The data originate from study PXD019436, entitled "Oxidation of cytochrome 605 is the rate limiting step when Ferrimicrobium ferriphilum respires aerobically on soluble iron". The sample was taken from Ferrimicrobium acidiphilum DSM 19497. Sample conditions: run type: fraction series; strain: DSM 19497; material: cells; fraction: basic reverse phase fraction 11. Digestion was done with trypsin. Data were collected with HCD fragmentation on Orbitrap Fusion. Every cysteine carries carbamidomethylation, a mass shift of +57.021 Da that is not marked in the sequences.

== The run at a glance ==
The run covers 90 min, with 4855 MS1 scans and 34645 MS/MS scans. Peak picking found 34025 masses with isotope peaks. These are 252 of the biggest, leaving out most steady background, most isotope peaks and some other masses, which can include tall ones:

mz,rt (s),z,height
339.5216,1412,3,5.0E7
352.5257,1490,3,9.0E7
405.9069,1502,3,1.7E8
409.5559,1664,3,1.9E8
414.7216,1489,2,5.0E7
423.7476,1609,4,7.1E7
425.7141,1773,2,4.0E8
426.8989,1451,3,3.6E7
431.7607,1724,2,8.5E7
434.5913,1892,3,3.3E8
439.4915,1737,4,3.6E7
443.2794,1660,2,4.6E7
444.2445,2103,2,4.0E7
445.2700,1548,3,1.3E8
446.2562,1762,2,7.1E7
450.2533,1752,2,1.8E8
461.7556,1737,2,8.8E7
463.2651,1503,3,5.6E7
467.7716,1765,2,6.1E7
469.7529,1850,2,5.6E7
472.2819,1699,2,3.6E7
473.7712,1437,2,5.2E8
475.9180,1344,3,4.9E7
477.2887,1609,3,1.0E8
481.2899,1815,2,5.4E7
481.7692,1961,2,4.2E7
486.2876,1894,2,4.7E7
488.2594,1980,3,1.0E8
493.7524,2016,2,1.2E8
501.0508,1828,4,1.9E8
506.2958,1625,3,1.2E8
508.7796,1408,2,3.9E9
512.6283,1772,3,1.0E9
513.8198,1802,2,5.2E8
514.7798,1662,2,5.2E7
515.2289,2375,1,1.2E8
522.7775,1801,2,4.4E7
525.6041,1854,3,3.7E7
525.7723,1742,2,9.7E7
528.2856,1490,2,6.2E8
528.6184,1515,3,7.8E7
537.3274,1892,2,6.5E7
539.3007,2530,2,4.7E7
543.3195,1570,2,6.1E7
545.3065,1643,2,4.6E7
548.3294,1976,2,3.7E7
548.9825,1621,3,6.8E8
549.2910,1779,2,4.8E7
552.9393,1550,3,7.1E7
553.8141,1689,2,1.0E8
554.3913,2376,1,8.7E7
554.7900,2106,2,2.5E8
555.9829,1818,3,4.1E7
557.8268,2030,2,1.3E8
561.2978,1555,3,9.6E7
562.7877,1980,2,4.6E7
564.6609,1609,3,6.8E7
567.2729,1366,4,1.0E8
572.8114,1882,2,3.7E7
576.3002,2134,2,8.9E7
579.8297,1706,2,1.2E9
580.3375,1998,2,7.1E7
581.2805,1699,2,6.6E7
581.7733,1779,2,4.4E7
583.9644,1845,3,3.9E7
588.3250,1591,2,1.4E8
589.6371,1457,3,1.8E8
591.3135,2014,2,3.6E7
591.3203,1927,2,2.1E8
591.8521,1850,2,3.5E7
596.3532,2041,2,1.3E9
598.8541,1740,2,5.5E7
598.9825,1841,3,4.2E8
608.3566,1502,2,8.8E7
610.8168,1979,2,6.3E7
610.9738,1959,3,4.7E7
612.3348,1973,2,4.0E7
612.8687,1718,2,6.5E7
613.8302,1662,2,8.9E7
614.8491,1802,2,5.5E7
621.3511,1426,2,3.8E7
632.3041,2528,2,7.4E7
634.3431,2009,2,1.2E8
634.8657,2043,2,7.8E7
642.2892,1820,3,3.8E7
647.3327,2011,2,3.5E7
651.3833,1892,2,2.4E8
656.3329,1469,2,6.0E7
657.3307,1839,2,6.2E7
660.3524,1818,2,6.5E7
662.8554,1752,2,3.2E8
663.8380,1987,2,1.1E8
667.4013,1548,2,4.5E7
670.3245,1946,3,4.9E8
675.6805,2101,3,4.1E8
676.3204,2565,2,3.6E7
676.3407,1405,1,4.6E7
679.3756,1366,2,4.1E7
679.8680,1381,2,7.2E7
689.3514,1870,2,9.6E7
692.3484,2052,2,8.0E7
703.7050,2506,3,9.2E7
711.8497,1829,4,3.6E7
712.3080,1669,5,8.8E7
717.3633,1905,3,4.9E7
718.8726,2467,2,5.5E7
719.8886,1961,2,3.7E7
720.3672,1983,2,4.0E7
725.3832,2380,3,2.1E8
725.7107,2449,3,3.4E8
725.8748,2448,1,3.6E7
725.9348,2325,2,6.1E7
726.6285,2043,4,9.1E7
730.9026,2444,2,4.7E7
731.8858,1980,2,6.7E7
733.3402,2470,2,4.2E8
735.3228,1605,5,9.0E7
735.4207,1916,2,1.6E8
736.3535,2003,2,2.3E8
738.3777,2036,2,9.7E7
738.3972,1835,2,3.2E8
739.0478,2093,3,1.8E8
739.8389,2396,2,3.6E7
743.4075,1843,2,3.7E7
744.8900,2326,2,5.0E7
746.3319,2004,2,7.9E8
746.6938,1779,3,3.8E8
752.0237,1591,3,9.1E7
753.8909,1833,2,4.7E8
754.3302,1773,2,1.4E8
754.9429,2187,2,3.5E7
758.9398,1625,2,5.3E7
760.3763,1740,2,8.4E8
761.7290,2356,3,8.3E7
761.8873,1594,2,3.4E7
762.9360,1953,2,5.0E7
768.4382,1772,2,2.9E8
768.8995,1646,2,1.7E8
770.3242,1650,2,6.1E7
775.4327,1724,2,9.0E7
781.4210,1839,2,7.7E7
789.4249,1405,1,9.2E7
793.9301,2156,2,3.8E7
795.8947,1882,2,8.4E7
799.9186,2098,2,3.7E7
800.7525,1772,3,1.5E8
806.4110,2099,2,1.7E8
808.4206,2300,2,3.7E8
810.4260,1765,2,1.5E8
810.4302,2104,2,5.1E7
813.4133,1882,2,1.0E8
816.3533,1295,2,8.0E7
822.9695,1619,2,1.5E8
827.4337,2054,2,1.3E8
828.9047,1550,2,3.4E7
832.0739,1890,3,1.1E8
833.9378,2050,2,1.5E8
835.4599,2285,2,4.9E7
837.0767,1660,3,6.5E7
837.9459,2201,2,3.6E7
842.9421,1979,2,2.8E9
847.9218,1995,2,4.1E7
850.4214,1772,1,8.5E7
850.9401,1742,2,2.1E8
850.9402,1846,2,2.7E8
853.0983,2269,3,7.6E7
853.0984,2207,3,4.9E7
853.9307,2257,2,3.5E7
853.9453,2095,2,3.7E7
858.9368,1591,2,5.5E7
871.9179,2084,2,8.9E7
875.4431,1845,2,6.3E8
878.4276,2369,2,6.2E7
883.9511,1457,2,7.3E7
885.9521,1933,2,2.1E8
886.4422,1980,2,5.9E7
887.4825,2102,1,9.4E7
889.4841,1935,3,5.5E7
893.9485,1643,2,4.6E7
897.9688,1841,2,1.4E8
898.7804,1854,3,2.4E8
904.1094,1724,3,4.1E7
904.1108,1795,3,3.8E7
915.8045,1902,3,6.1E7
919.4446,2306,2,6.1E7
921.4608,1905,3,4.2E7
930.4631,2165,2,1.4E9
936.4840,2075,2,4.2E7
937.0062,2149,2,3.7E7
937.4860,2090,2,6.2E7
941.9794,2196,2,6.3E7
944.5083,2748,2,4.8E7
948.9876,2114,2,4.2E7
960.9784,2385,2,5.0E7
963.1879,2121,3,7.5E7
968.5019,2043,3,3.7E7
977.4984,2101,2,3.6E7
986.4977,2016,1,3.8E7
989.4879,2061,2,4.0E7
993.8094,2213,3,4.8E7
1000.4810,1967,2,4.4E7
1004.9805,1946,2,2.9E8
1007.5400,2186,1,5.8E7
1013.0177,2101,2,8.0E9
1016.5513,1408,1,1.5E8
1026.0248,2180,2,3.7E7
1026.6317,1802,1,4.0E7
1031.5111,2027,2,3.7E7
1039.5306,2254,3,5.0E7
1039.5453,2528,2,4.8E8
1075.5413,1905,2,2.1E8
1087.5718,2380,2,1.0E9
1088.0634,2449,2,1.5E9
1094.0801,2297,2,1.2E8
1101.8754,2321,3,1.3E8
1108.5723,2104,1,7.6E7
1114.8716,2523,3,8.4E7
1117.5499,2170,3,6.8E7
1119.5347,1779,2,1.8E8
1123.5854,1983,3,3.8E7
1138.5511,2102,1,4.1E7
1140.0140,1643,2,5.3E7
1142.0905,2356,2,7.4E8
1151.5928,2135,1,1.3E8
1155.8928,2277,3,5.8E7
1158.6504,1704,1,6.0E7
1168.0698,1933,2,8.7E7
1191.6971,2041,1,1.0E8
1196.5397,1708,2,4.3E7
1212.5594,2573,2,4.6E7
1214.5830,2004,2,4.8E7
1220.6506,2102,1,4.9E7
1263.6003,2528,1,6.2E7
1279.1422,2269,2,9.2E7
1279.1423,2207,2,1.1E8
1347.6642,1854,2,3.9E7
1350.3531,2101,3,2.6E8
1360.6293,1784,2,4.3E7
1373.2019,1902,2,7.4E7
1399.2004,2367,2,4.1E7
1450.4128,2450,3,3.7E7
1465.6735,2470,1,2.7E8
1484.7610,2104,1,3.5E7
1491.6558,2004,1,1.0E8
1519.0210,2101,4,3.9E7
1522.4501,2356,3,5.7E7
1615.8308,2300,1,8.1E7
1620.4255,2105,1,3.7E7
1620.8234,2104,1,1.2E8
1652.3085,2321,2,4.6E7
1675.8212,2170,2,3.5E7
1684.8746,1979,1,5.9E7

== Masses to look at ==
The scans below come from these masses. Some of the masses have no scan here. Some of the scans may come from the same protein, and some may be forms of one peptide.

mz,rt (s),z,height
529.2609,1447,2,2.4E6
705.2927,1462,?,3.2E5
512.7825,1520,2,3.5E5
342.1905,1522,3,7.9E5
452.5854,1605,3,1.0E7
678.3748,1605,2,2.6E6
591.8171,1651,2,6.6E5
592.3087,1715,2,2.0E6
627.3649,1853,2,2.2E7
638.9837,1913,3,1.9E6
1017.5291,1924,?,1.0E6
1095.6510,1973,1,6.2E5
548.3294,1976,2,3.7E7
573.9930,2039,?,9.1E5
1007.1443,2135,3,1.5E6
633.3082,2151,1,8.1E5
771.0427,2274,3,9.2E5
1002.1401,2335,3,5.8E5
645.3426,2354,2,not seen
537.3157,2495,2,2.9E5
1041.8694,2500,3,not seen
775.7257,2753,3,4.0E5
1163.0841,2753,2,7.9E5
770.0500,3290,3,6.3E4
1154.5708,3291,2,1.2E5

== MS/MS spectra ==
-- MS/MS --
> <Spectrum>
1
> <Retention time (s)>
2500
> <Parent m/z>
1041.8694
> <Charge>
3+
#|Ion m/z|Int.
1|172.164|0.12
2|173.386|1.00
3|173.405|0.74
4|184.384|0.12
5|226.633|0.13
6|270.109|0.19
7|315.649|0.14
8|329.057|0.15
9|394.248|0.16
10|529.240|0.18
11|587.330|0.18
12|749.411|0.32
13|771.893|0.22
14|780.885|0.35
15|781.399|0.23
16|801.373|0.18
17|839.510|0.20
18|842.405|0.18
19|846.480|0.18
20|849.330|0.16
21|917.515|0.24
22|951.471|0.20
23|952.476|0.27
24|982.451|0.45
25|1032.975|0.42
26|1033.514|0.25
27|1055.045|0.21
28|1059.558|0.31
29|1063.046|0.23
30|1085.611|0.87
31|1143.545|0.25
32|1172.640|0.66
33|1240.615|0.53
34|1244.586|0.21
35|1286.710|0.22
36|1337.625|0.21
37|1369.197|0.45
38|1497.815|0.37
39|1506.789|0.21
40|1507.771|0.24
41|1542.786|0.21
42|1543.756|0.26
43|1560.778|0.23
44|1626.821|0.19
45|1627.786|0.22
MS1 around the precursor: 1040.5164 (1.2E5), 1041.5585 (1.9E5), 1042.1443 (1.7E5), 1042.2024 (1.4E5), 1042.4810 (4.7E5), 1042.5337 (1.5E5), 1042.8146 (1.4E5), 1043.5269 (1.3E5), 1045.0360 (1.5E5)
Best match: ASQ[Deamidated]VPPSLVESSASGLDPDISPAAAYLQVPR
Probability correct: 55%
Close rivals: none of these, 45%
Ions assigned:
1085.61: y10
1172.64: y11
1369.20: y27²⁺
1497.82: y14
749.41: y14²⁺
917.52: y8
781.40: b8
270.11: b3-H2O
846.48: y7

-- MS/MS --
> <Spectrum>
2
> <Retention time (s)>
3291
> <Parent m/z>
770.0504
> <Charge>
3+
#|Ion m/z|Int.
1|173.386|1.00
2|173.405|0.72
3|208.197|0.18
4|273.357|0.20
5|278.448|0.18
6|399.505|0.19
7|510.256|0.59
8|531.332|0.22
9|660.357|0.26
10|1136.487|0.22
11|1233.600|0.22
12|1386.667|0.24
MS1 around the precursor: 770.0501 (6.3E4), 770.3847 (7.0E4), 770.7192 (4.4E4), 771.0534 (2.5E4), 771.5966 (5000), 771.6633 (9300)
Best match: [Gln->pyro-Glu]-QLLGDYVFGVDEDTLESVVAR
Probability correct: 60%
Close rivals: none of these, 40%
Ions assigned:
510.26: b5
660.36: y6
1233.60: y11
531.33: y5

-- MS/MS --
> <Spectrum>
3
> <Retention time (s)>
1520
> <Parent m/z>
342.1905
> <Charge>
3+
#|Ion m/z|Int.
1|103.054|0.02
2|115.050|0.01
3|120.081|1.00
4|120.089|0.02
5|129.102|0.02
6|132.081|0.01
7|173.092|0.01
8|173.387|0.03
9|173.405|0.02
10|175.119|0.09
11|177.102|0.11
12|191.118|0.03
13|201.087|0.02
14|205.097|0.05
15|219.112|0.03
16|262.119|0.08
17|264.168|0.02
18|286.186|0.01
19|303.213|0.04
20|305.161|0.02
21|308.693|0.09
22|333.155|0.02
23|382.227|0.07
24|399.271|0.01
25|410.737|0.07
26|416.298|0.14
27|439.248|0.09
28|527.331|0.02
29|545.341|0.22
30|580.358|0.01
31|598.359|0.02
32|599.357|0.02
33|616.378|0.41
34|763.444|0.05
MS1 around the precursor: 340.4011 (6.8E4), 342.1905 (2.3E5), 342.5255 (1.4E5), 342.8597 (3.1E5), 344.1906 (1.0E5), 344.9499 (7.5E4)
Best match: FGGFAELKR
Probability correct: 99%
Ions assigned:
120.08: Imm-F
616.38: y5
545.34: y4
416.30: y3
177.10: a2
439.25: y8²⁺
308.69: y5²⁺
175.12: y1
262.12: b3
382.23: y6²⁺
410.74: y7²⁺
205.10: b2
763.44: y6
303.21: y2
191.12: int FA-CO
219.11: int FA
599.36: y5-NH3
201.09: int AE
527.33: y4-H2O
333.16: int GGFA
264.17: y4-H2O²⁺
399.27: y3-NH3
173.09: int AE-CO
286.19: y2-NH3
115.05: int GG

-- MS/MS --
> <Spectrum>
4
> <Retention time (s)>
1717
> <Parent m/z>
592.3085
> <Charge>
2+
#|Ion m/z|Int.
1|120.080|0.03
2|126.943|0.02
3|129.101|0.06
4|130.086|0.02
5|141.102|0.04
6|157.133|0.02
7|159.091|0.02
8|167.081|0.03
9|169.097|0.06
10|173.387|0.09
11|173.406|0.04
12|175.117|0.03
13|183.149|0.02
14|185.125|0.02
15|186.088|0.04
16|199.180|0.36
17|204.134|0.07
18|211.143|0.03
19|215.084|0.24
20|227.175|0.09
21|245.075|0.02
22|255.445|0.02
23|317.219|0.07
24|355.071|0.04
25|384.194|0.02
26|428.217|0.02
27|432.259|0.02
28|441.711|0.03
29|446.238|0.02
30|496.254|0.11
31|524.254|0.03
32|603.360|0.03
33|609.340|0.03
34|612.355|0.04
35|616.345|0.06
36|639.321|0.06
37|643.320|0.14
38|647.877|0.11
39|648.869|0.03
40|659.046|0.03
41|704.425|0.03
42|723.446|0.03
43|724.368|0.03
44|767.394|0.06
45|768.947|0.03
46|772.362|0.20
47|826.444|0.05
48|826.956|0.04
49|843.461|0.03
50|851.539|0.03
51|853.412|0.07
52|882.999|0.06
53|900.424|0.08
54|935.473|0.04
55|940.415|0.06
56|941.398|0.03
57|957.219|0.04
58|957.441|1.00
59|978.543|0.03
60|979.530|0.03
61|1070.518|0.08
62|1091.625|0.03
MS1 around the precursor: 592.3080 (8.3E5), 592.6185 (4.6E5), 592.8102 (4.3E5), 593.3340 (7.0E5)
Best match: LIGQQ[Deamidated]FSYAR
Probability correct: 99%
Ions assigned:
957.44: y8
199.18: a2
772.36: y6
643.32: y5
496.25: y4
227.18: b2
1070.52: y9
900.42: y7
940.42: y8-NH3
186.09: int GQ
120.08: Imm-F
441.71: y7-H2O²⁺
175.12: y1
428.22: int IGQQ[Deamidated]

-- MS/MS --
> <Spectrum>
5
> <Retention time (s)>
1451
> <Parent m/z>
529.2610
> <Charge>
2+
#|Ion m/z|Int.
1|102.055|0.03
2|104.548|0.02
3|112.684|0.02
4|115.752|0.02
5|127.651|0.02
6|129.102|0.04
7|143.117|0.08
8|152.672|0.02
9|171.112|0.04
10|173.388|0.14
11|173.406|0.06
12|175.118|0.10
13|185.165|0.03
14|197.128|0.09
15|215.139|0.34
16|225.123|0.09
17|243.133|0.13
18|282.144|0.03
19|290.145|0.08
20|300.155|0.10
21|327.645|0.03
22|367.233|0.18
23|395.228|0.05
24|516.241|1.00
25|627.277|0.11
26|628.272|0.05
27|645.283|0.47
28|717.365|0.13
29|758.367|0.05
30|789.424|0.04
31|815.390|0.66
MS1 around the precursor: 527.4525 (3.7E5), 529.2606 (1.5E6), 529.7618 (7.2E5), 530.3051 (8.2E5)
Best match: ELGLEPEDR
Probability correct: 99%
Ions assigned:
516.24: y4
815.39: y7
645.28: y5
215.14: a2
243.13: b2
627.28: y5-H2O
175.12: y1
300.16: b3
225.12: b2-H2O
290.15: y2
143.12: int LG-CO
395.23: b4-H2O
758.37: y6
171.11: int LG
102.06: a1
282.14: b3-H2O

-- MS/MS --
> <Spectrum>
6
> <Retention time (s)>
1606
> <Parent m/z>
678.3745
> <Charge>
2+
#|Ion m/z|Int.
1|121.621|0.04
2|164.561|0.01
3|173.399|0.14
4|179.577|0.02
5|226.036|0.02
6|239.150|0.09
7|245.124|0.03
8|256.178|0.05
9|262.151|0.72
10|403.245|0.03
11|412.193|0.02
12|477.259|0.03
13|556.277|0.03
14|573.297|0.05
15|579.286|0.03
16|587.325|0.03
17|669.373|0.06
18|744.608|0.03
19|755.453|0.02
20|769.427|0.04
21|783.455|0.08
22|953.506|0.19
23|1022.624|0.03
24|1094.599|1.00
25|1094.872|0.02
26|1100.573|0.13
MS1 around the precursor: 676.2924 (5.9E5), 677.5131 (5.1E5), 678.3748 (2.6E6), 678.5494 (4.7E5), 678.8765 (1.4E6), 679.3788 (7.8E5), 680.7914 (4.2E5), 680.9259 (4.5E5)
Best match: VRFPSPVPVDSR
Probability correct: 90%
Ions assigned:
1094.60: b10
262.15: y2
953.51: y9
1100.57: y10
239.15: b2-NH3
783.46: b7
669.37: p-H2O²⁺
573.30: y5
256.18: b2
769.43: y7
556.28: y5-NH3
245.12: y2-NH3
403.25: b3
587.33: b5
477.26: y9²⁺
755.45: a7

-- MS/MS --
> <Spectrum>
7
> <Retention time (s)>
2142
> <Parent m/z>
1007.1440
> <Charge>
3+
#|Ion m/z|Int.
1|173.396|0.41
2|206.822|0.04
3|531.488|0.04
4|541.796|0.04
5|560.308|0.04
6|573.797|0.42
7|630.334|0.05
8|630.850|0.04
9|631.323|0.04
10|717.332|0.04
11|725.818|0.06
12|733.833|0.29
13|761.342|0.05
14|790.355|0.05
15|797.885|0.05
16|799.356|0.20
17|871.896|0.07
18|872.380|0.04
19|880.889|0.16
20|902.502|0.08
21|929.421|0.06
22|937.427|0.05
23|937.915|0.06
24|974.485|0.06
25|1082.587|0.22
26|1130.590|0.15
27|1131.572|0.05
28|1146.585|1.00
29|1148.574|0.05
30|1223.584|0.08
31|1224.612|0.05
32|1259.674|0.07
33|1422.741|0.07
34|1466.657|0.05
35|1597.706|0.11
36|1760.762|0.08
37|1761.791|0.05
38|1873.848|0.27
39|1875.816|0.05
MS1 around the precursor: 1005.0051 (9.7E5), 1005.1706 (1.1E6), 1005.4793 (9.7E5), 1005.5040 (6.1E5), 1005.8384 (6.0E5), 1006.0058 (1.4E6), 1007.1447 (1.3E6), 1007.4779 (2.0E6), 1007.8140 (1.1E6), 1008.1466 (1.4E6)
Best match: FTDQSRPDYINEMYIPM[Oxidation]GLTAENVAK
Probability correct: 90%
Ions assigned:
1146.59: y11
573.80: y11²⁺
733.83: b12²⁺
1873.85: b15
1082.59: y11-CH4SO
799.36: b13²⁺
880.89: b14²⁺
1597.71: b13
1760.76: b14
902.50: y9
1223.58: b10
1259.67: y12
1422.74: y13
929.42: b8-H2O
630.33: y12²⁺
937.43: b15²⁺
1466.66: b12
790.36: b13-H2O²⁺
872.38: b14-NH3²⁺
717.33: b6-H2O
560.31: y5
541.80: y11-CH4SO²⁺

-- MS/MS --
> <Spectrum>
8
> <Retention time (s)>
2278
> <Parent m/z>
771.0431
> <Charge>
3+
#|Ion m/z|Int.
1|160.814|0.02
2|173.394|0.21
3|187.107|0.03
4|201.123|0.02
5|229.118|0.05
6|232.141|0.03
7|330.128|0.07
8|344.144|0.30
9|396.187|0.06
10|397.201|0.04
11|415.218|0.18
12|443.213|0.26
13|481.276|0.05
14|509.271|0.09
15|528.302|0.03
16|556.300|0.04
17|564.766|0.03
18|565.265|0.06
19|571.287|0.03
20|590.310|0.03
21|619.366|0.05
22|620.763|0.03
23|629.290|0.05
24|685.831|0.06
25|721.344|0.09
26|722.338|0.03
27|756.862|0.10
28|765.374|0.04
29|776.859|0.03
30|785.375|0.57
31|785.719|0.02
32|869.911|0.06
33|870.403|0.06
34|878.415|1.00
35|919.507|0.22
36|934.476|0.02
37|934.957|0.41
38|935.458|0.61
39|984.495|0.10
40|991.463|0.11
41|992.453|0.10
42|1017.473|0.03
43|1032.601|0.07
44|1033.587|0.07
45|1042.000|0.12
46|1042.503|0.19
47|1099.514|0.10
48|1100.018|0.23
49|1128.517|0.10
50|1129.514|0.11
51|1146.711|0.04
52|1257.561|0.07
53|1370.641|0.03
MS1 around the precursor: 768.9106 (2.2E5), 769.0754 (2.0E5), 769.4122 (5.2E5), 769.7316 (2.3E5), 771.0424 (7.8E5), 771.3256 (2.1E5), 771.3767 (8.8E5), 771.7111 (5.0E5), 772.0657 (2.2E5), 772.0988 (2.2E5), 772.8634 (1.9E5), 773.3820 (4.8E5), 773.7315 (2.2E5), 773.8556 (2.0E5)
Best match: IDDVIWGAALQ[Deamidated]HGEQSMNLGR
Probability correct: 90%
Close rivals: IDDVIWGAALQHGEQ[Deamidated]SMNLGR, 10%
Ions assigned, assuming the first:
878.42: y16²⁺
935.46: y17²⁺ iso1
785.38: y15²⁺
934.96: y17²⁺
344.14: b3
443.21: b4
1100.02: y20²⁺ iso1
1042.50: y19²⁺ iso1
415.22: a4
1042.00: y19²⁺
991.46: y9
1129.51: y10 iso1
1128.52: y10
1099.51: y20²⁺
756.86: y14²⁺
984.50: y18²⁺
721.34: y13²⁺
330.13: int DDV
1257.56: y11
869.91: y16-NH3²⁺
685.83: y12²⁺
629.29: y11²⁺
229.12: b2
556.30: b5
765.37: p-NH3³⁺
528.30: a5
564.77: y10²⁺
1370.64: y12
232.14: y2
620.76: y11-NH3²⁺
776.86: y15-NH3²⁺
590.31: y5
201.12: a2

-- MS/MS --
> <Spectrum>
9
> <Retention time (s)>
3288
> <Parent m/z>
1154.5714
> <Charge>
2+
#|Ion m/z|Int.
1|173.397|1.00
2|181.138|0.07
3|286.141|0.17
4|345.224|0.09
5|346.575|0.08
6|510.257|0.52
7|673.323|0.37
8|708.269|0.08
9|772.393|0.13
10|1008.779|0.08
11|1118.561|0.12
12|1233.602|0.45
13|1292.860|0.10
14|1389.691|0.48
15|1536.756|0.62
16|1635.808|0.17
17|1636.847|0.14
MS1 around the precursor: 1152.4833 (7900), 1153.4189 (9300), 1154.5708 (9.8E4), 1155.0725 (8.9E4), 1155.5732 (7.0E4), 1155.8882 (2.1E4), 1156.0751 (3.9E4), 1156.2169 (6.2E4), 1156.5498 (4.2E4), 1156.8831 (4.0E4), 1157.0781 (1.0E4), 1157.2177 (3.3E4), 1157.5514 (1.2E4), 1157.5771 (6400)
Best match: [Gln->pyro-Glu]-QLLGDYVFGVDEDTLESVVAR
Probability correct: 90%
Ions assigned:
1536.76: y14
510.26: b5
1389.69: y13
1233.60: y11
673.32: b6
1635.81: y15
286.14: int LGD
772.39: b7
1118.56: y10
345.22: y3

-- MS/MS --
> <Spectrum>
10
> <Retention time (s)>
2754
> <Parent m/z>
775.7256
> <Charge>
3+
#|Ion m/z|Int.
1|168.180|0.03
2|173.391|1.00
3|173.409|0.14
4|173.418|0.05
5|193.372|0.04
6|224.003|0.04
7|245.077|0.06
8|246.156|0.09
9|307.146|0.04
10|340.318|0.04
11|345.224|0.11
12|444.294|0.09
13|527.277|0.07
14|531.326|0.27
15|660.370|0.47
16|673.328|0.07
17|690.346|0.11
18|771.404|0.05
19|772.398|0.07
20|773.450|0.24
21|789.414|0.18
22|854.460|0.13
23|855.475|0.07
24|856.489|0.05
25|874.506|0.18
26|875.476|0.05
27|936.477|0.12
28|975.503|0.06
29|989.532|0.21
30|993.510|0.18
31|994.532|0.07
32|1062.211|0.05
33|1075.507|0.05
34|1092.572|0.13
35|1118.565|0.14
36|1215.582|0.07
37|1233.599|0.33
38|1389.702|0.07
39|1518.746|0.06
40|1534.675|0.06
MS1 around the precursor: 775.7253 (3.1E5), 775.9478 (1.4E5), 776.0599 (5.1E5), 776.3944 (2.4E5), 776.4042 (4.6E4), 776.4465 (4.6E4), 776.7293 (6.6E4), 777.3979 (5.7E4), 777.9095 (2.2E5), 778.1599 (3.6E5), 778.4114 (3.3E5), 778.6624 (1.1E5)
Against scan 9, this peptide measures about 17.03 Da heavier. The peaks in common include scan 9's y3, y10, y11 and y13. Moved by the same mass: that scan's b5 to 527.28, b6 to 690.35, b7 to 789.41.
Best match: QLLGDYVFGVDEDTLESVVAR
Probability correct: 99%
Ions assigned:
660.37: y6
1233.60: y11
531.33: y5
773.45: y7
989.53: y9
874.51: y8
789.41: b7
993.51: b9
1118.57: y10
1092.57: b10
936.48: b8
345.22: y3
690.35: b6
444.29: y4
246.16: y2
772.40: b7-NH3
673.33: b6-NH3
1215.58: y11-H2O
527.28: b5
1389.70: y13
975.50: b9-H2O
1518.75: y14-H2O
245.08: int DE
856.49: y8-H2O
771.40: b7-H2O

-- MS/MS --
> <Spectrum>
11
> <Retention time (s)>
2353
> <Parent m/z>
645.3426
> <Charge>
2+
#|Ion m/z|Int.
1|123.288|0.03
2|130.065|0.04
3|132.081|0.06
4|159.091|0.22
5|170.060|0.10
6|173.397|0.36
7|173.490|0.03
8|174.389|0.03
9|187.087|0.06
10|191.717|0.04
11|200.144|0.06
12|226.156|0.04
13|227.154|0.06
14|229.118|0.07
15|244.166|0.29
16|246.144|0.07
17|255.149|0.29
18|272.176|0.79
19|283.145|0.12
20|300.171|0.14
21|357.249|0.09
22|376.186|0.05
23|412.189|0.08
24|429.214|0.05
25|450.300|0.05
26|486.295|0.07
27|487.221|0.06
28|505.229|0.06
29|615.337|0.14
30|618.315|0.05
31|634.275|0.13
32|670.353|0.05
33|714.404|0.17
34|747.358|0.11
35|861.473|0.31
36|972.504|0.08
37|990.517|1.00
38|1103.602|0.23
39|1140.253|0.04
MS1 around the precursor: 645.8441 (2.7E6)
Best match: WIEFVEELPK
Probability correct: 99%
Ions assigned:
990.52: y8
272.18: a2
861.47: y7
244.17: y2
1103.60: y9
159.09: Imm-W
714.40: y6
615.34: y5
300.17: b2
357.25: y3
972.50: y8-H2O
229.12: int VE
486.30: y4
505.23: int EFVE
429.21: b3
376.19: int EFV
226.16: y2-H2O

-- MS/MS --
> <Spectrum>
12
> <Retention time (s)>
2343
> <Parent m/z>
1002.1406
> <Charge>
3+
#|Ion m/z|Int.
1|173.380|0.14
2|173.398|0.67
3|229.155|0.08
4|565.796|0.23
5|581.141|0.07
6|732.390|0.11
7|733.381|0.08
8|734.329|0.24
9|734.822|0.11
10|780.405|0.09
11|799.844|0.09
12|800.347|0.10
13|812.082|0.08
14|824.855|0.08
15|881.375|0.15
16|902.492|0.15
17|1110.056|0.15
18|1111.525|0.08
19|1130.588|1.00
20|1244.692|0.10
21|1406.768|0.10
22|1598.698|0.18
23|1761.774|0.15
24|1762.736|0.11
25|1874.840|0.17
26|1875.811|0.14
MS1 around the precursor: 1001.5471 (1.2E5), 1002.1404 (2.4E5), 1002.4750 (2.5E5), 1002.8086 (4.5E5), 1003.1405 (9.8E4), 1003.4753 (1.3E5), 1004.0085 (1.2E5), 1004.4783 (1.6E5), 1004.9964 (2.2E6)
Best match: FTDQ[Deamidated]SRPDYINEMYIPMGLTAENVAK
Probability correct: 30%
Close rivals: FTDQSRPDYIN[Deamidated]EMYIPMGLTAENVAK, 25%; none of these, 45%
Ions assigned, assuming the first:
1130.59: y11
734.33: b12²⁺
565.80: y11²⁺
1598.70: b13
1874.84: b15
902.49: y9
1761.77: b14
881.38: b14²⁺
732.39: y7
800.35: b13²⁺ iso1
799.84: b13²⁺

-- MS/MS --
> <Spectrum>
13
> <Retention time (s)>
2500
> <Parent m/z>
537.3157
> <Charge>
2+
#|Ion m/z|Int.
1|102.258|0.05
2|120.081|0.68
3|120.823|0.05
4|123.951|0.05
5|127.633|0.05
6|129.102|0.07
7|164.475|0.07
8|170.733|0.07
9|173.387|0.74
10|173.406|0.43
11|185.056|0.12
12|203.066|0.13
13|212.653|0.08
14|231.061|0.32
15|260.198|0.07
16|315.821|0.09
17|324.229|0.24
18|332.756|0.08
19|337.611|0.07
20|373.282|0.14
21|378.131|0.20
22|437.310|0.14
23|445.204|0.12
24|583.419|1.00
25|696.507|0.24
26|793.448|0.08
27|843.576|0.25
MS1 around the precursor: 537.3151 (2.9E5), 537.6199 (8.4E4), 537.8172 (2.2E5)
Best match: DDFLPILIK
Probability correct: 99%
Ions assigned:
583.42: y5
120.08: Imm-F
231.06: b2
843.58: y7
696.51: y6
324.23: int LPI
378.13: b3
373.28: y3
437.31: int LPIL
203.07: a2
260.20: y2
129.10: y1-H2O

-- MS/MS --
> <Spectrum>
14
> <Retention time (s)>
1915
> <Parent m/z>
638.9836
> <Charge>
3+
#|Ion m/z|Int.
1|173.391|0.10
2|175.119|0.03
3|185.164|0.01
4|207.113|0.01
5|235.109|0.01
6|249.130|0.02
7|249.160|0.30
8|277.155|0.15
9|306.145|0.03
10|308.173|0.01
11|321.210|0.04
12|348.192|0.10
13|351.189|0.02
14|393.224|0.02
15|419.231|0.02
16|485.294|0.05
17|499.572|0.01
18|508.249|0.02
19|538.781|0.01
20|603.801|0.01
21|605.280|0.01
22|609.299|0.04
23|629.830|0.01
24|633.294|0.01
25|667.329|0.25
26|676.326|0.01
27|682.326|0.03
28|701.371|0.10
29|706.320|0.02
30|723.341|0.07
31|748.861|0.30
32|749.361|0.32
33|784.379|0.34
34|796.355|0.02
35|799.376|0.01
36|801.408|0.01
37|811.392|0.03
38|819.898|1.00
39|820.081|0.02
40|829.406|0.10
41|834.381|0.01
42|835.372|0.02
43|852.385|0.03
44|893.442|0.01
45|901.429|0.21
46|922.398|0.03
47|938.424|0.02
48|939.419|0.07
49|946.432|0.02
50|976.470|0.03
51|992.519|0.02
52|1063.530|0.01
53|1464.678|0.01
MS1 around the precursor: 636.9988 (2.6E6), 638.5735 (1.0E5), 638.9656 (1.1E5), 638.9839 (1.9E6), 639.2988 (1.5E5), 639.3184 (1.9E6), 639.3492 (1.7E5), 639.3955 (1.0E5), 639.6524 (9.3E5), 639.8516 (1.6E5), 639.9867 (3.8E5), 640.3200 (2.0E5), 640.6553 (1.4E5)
Best match: LYAAYGAEIFDSEPGRR
Probability correct: 99%
Ions assigned:
819.90: y15²⁺
784.38: y14²⁺
749.36: y13²⁺ iso1
748.86: y13²⁺
249.16: a2
667.33: y12²⁺
901.43: y16²⁺
277.16: b2
701.37: y6
348.19: b3
485.29: y4
811.39: y15-NH3²⁺
175.12: y1
306.15: int YAA
946.43: y8-NH3
351.19: y6²⁺
419.23: b4
538.78: y9²⁺
235.11: int YA
207.11: int YA-CO
799.38: y7-NH3

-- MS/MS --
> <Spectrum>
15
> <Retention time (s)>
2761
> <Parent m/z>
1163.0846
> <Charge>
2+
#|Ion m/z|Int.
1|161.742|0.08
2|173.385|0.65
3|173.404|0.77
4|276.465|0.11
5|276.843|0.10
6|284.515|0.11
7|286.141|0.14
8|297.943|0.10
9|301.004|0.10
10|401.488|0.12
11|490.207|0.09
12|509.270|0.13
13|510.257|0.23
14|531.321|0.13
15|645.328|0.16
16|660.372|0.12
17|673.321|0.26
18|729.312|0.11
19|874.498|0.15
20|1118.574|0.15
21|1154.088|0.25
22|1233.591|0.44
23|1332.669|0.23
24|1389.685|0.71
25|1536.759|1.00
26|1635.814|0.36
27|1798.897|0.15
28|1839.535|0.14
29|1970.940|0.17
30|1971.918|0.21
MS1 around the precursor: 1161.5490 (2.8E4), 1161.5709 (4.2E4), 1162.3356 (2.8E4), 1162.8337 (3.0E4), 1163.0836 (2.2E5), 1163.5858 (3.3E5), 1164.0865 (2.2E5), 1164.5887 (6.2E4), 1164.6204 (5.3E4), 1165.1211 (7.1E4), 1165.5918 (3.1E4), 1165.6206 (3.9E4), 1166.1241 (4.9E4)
Same neutral mass as scan 10, at another charge and at about the same time. Shared peaks include that scan's y5, y6, y8, y10, y11 and y13.
Best match: QLLGDYVFGVDEDTLESVVAR
Probability correct: 99%
Ions assigned:
1536.76: y14
1389.69: y13
1233.59: y11
1635.81: y15
673.32: b6-NH3
1154.09: p-H2O²⁺
510.26: b5-NH3
1332.67: y12
1970.94: y18
1118.57: y10
1798.90: y16
874.50: y8
286.14: int LGD
531.32: y5
509.27: b5-H2O
660.37: y6

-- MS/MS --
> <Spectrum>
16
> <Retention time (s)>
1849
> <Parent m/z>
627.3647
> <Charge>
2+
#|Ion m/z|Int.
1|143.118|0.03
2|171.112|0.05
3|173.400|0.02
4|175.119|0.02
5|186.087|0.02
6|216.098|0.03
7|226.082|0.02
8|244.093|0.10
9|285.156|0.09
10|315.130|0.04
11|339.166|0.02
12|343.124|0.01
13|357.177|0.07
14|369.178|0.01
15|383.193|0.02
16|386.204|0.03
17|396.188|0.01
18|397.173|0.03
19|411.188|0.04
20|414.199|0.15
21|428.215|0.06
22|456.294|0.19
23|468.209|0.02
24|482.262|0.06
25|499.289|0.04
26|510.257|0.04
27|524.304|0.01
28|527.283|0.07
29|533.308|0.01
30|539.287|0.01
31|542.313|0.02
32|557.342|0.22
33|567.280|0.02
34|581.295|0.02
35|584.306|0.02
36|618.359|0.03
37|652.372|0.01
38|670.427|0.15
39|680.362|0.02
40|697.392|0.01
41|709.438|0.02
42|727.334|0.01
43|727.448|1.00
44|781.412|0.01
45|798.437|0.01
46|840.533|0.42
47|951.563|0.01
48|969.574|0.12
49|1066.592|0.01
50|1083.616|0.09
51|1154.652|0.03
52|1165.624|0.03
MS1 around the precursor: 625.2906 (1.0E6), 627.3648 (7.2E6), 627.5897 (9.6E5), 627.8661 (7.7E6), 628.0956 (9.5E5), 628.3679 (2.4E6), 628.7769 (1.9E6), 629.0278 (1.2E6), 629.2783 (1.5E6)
Best match: VANELGLTPLAR
Probability correct: 99%
Ions assigned:
727.45: y7
840.53: y8
557.34: y5
456.29: y4
414.20: b4
670.43: y6
969.57: y9
244.09: int NE
1083.62: y10
285.16: b3
527.28: b5
357.18: int NEL
428.22: int ANEL
171.11: b2
315.13: int ANE
499.29: a5
510.26: b5-NH3
386.20: a4
143.12: a2
618.36: p-H2O²⁺
1154.65: y11
397.17: b4-NH3
216.10: int NE-CO
680.36: b7-NH3
226.08: int NE-H2O
567.28: b6-NH3
175.12: y1
186.09: int AN
339.17: int NEL-H2O
709.44: y7-H2O
542.31: y10²⁺
584.31: b6
533.31: y10-H2O²⁺
951.56: y9-H2O
396.19: b4-H2O
798.44: b8
1066.59: y10-NH3
781.41: b8-NH3
697.39: b7

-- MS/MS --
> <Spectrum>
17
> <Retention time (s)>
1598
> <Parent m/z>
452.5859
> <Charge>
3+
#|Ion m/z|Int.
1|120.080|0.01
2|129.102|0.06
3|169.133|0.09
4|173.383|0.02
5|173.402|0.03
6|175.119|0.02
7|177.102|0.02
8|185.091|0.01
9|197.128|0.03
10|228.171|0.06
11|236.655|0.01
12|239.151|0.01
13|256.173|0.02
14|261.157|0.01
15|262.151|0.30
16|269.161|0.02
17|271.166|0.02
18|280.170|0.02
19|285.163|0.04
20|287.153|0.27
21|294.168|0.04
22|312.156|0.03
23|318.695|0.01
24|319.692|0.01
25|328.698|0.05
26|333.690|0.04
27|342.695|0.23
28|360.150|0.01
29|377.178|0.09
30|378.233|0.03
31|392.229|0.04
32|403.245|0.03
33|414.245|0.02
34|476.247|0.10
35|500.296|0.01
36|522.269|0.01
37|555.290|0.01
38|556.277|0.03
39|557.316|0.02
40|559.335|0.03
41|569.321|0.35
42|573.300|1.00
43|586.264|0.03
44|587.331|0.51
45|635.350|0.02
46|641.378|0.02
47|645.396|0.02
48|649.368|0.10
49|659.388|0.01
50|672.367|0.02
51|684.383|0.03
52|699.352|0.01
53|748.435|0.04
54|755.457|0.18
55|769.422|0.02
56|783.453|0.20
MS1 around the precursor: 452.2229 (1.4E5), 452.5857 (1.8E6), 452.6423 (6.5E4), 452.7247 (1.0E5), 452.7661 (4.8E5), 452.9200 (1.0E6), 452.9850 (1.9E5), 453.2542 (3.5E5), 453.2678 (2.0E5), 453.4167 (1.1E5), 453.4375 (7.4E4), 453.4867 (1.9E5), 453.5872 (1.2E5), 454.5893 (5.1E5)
The same neutral mass as scan 6, in a different charge state and at about the same time. Shared peaks include scan 6's b3, b5, b7, y2, y5 and y7.
Best match: VRFPSPVPVDSR
Probability correct: 99%
Ions assigned:
573.30: y5
587.33: b5
569.32: b5-H2O
262.15: y2
287.15: y5²⁺
342.70: b6²⁺
783.45: b7
755.46: a7
476.25: y4
169.13: int PV-CO
377.18: y3
392.23: b7²⁺
285.16: b5-H2O²⁺
333.69: b6-H2O²⁺
294.17: b5²⁺
559.34: a5
403.25: b3
197.13: int PV
556.28: y5-NH3
684.38: b6
312.16: int PVD
175.12: y1
672.37: y6
769.42: y7
555.29: y5-H2O
360.15: y3-NH3
120.08: b2-NH3²⁺
500.30: b4
239.15: b2-NH3
185.09: int PS

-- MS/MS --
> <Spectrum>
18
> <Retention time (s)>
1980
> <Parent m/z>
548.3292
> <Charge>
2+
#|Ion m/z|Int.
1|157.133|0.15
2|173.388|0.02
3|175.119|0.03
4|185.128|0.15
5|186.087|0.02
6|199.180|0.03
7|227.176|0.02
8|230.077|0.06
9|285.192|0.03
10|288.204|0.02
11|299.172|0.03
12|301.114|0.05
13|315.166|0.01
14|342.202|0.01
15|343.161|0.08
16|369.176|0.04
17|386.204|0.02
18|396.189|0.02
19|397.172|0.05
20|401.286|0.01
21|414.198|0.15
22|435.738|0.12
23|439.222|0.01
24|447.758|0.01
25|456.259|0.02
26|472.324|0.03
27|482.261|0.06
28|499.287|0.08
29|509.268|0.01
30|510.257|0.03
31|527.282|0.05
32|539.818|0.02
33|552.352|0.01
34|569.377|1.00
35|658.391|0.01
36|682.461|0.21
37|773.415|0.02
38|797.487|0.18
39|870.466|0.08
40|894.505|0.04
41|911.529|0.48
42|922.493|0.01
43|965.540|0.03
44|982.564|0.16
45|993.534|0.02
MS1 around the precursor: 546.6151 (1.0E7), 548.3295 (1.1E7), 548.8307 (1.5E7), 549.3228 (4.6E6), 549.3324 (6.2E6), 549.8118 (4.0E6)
Best match: LANDLPALIR
Probability correct: 99%
Ions assigned:
569.38: y5
911.53: y8
682.46: y6
797.49: y7
982.56: y9
157.13: a2
185.13: b2
414.20: b4
343.16: int NDL
499.29: a5
230.08: int ND
301.11: int AND
527.28: b5
397.17: b4-NH3
894.51: y8-NH3
285.19: y5²⁺
472.32: y4
299.17: b3
175.12: y1
965.54: y9-NH3
510.26: b5-NH3
199.18: int LI-CO
288.20: y2
386.20: a4
539.82: p-NH3²⁺
396.19: b4-H2O
227.18: int LI
186.09: int AN
552.35: y5-NH3
401.29: y3
447.76: y8-NH3²⁺
509.27: b5-H2O

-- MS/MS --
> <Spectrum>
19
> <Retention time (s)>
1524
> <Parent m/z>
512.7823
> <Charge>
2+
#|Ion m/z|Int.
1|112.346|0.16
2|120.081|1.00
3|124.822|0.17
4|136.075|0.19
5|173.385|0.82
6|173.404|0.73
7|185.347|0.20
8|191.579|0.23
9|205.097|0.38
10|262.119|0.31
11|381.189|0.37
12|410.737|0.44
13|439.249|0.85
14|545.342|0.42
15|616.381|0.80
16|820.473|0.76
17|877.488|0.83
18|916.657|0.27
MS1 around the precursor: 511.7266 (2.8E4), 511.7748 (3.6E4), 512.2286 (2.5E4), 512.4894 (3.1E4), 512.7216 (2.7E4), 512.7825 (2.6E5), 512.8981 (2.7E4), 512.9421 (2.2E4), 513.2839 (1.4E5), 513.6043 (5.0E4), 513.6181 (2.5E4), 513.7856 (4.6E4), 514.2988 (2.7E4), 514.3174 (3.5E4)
The same neutral mass as scan 3, at another charge and at about the same time. Recurring here: scan 3's b2, b3, y4, y5, y7²⁺ and y8²⁺.
Best match: FGGFAELKR
Probability correct: 99%
Ions assigned:
120.08: Imm-F
439.25: y8²⁺
877.49: y8
616.38: y5
820.47: y7
410.74: y7²⁺
545.34: y4
205.10: b2
262.12: b3

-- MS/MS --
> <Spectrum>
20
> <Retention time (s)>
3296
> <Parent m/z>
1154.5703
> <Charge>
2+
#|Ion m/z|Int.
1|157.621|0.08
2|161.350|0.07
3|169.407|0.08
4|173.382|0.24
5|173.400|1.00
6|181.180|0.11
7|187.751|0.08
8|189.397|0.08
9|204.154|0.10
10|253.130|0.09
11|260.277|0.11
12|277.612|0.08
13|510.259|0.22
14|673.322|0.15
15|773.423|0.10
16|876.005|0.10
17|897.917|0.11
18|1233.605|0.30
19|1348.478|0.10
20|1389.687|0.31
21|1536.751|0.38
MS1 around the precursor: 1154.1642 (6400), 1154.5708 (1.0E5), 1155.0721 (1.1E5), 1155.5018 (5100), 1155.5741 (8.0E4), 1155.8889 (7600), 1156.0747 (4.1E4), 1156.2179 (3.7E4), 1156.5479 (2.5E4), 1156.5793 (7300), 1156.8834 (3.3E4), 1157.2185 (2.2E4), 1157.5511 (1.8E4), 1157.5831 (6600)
Same precursor as scan 9 and at about the same time. The peaks in common include that scan's b5, b6, y11, y13 and y14.
Best match: [Gln->pyro-Glu]-QLLGDYVFGVDEDTLESVVAR
Probability correct: 90%
Ions assigned:
1536.75: y14
1389.69: y13
1233.61: y11
510.26: b5
673.32: b6

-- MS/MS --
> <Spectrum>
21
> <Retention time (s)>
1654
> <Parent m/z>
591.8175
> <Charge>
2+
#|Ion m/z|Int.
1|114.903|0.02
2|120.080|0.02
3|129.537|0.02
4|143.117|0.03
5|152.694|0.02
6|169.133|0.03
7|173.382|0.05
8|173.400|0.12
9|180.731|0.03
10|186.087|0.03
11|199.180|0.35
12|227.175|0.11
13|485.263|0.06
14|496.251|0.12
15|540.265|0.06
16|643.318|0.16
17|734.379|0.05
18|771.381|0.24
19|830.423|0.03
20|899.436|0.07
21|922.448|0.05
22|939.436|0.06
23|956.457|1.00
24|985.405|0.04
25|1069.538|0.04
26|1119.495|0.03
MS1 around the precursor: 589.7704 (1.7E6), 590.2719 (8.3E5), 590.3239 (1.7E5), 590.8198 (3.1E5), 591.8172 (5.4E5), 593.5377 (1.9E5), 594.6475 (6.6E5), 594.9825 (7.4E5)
Compared with scan 4, this peptide measures about 0.98 Da lighter. The peaks in common include that scan's b2, y4 and y5. Shifted by that mass: scan 4's y6 to 771.38, y7 to 899.44, y8 to 956.46, y9 to 1069.54.
Best match: LIGQQFSYAR
Probability correct: 99%
Ions assigned:
956.46: y8
199.18: a2
771.38: y6
643.32: y5
496.25: y4
227.18: b2
899.44: y7
939.44: y8-NH3
1069.54: y9
186.09: int GQ
120.08: Imm-F

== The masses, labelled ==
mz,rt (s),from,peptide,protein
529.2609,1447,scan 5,ELGLEPEDR,bclA
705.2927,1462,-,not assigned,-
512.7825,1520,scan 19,FGGFAELKR,DSBA-like thioredoxin domain protein (A0A0D8FYF6)
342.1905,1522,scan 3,FGGFAELKR,DSBA-like thioredoxin domain protein (A0A0D8FYF6)
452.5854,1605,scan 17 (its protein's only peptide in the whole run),VRFPSPVPVDSR,Putative enoyl-CoA hydratase 1 (A0A0D8FX69) (rests on one peptide)
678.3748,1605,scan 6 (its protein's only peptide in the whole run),VRFPSPVPVDSR,Putative enoyl-CoA hydratase 1 (A0A0D8FX69) (rests on one peptide)
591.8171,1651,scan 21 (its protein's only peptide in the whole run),LIGQQFSYAR,kdpC1 (rests on one peptide)
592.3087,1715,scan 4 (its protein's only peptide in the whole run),LIGQQ[Deamidated]FSYAR,kdpC1 (rests on one peptide)
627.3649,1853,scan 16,VANELGLTPLAR,pcaF2
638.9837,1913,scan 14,LYAAYGAEIFDSEPGRR,DSBA-like thioredoxin domain protein (A0A0D8FYF6)
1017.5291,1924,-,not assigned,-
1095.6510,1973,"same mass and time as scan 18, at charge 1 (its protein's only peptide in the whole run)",LANDLPALIR,tqsA (rests on one peptide)
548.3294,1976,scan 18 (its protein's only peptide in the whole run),LANDLPALIR,tqsA (rests on one peptide)
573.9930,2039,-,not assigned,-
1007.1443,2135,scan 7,FTDQSRPDYINEMYIPM[Oxidation]GLTAENVAK,pcaF2
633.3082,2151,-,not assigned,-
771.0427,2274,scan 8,IDDVIWGAALQ[Deamidated]HGEQSMNLGR (site uncertain),pcaF2
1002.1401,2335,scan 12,FTDQ[Deamidated]SRPDYINEMYIPMGLTAENVAK (only a guess),"pcaF2, if the peptide is right"
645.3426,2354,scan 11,WIEFVEELPK,bclA
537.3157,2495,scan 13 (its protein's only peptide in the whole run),DDFLPILIK,uvrB1 (rests on one peptide)
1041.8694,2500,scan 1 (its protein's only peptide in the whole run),ASQ[Deamidated]VPPSLVESSASGLDPDISPAAAYLQVPR (uncertain),"kdpC1, if the peptide is right (rests on one peptide)"
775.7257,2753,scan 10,QLLGDYVFGVDEDTLESVVAR,cinA
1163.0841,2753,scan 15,QLLGDYVFGVDEDTLESVVAR,cinA
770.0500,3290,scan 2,[Gln->pyro-Glu]-QLLGDYVFGVDEDTLESVVAR (uncertain),"cinA, if the peptide is right"
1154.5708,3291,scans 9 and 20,[Gln->pyro-Glu]-QLLGDYVFGVDEDTLESVVAR,cinA

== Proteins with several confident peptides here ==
- Scans 3, 14 and 19: 2 peptides of DSBA-like thioredoxin domain protein (FEAC_07910, A0A0D8FYF6). These scans cover residues 86-102 and 196-204 of its 239 residues.
- Scans 5 and 11: 2 peptides of Benzoate--CoA ligase (bclA, A0A0D8FXU4). These scans cover residues 67-75 and 502-511 of its 525 residues.
- Scans 7, 8 and 16: 3 peptides of Beta-ketoadipyl-CoA thiolase (pcaF2, A0A0D8FSY7). These scans cover residues 50-70, 138-163 and 257-268 of its 387 residues. Scan 12 may belong here too.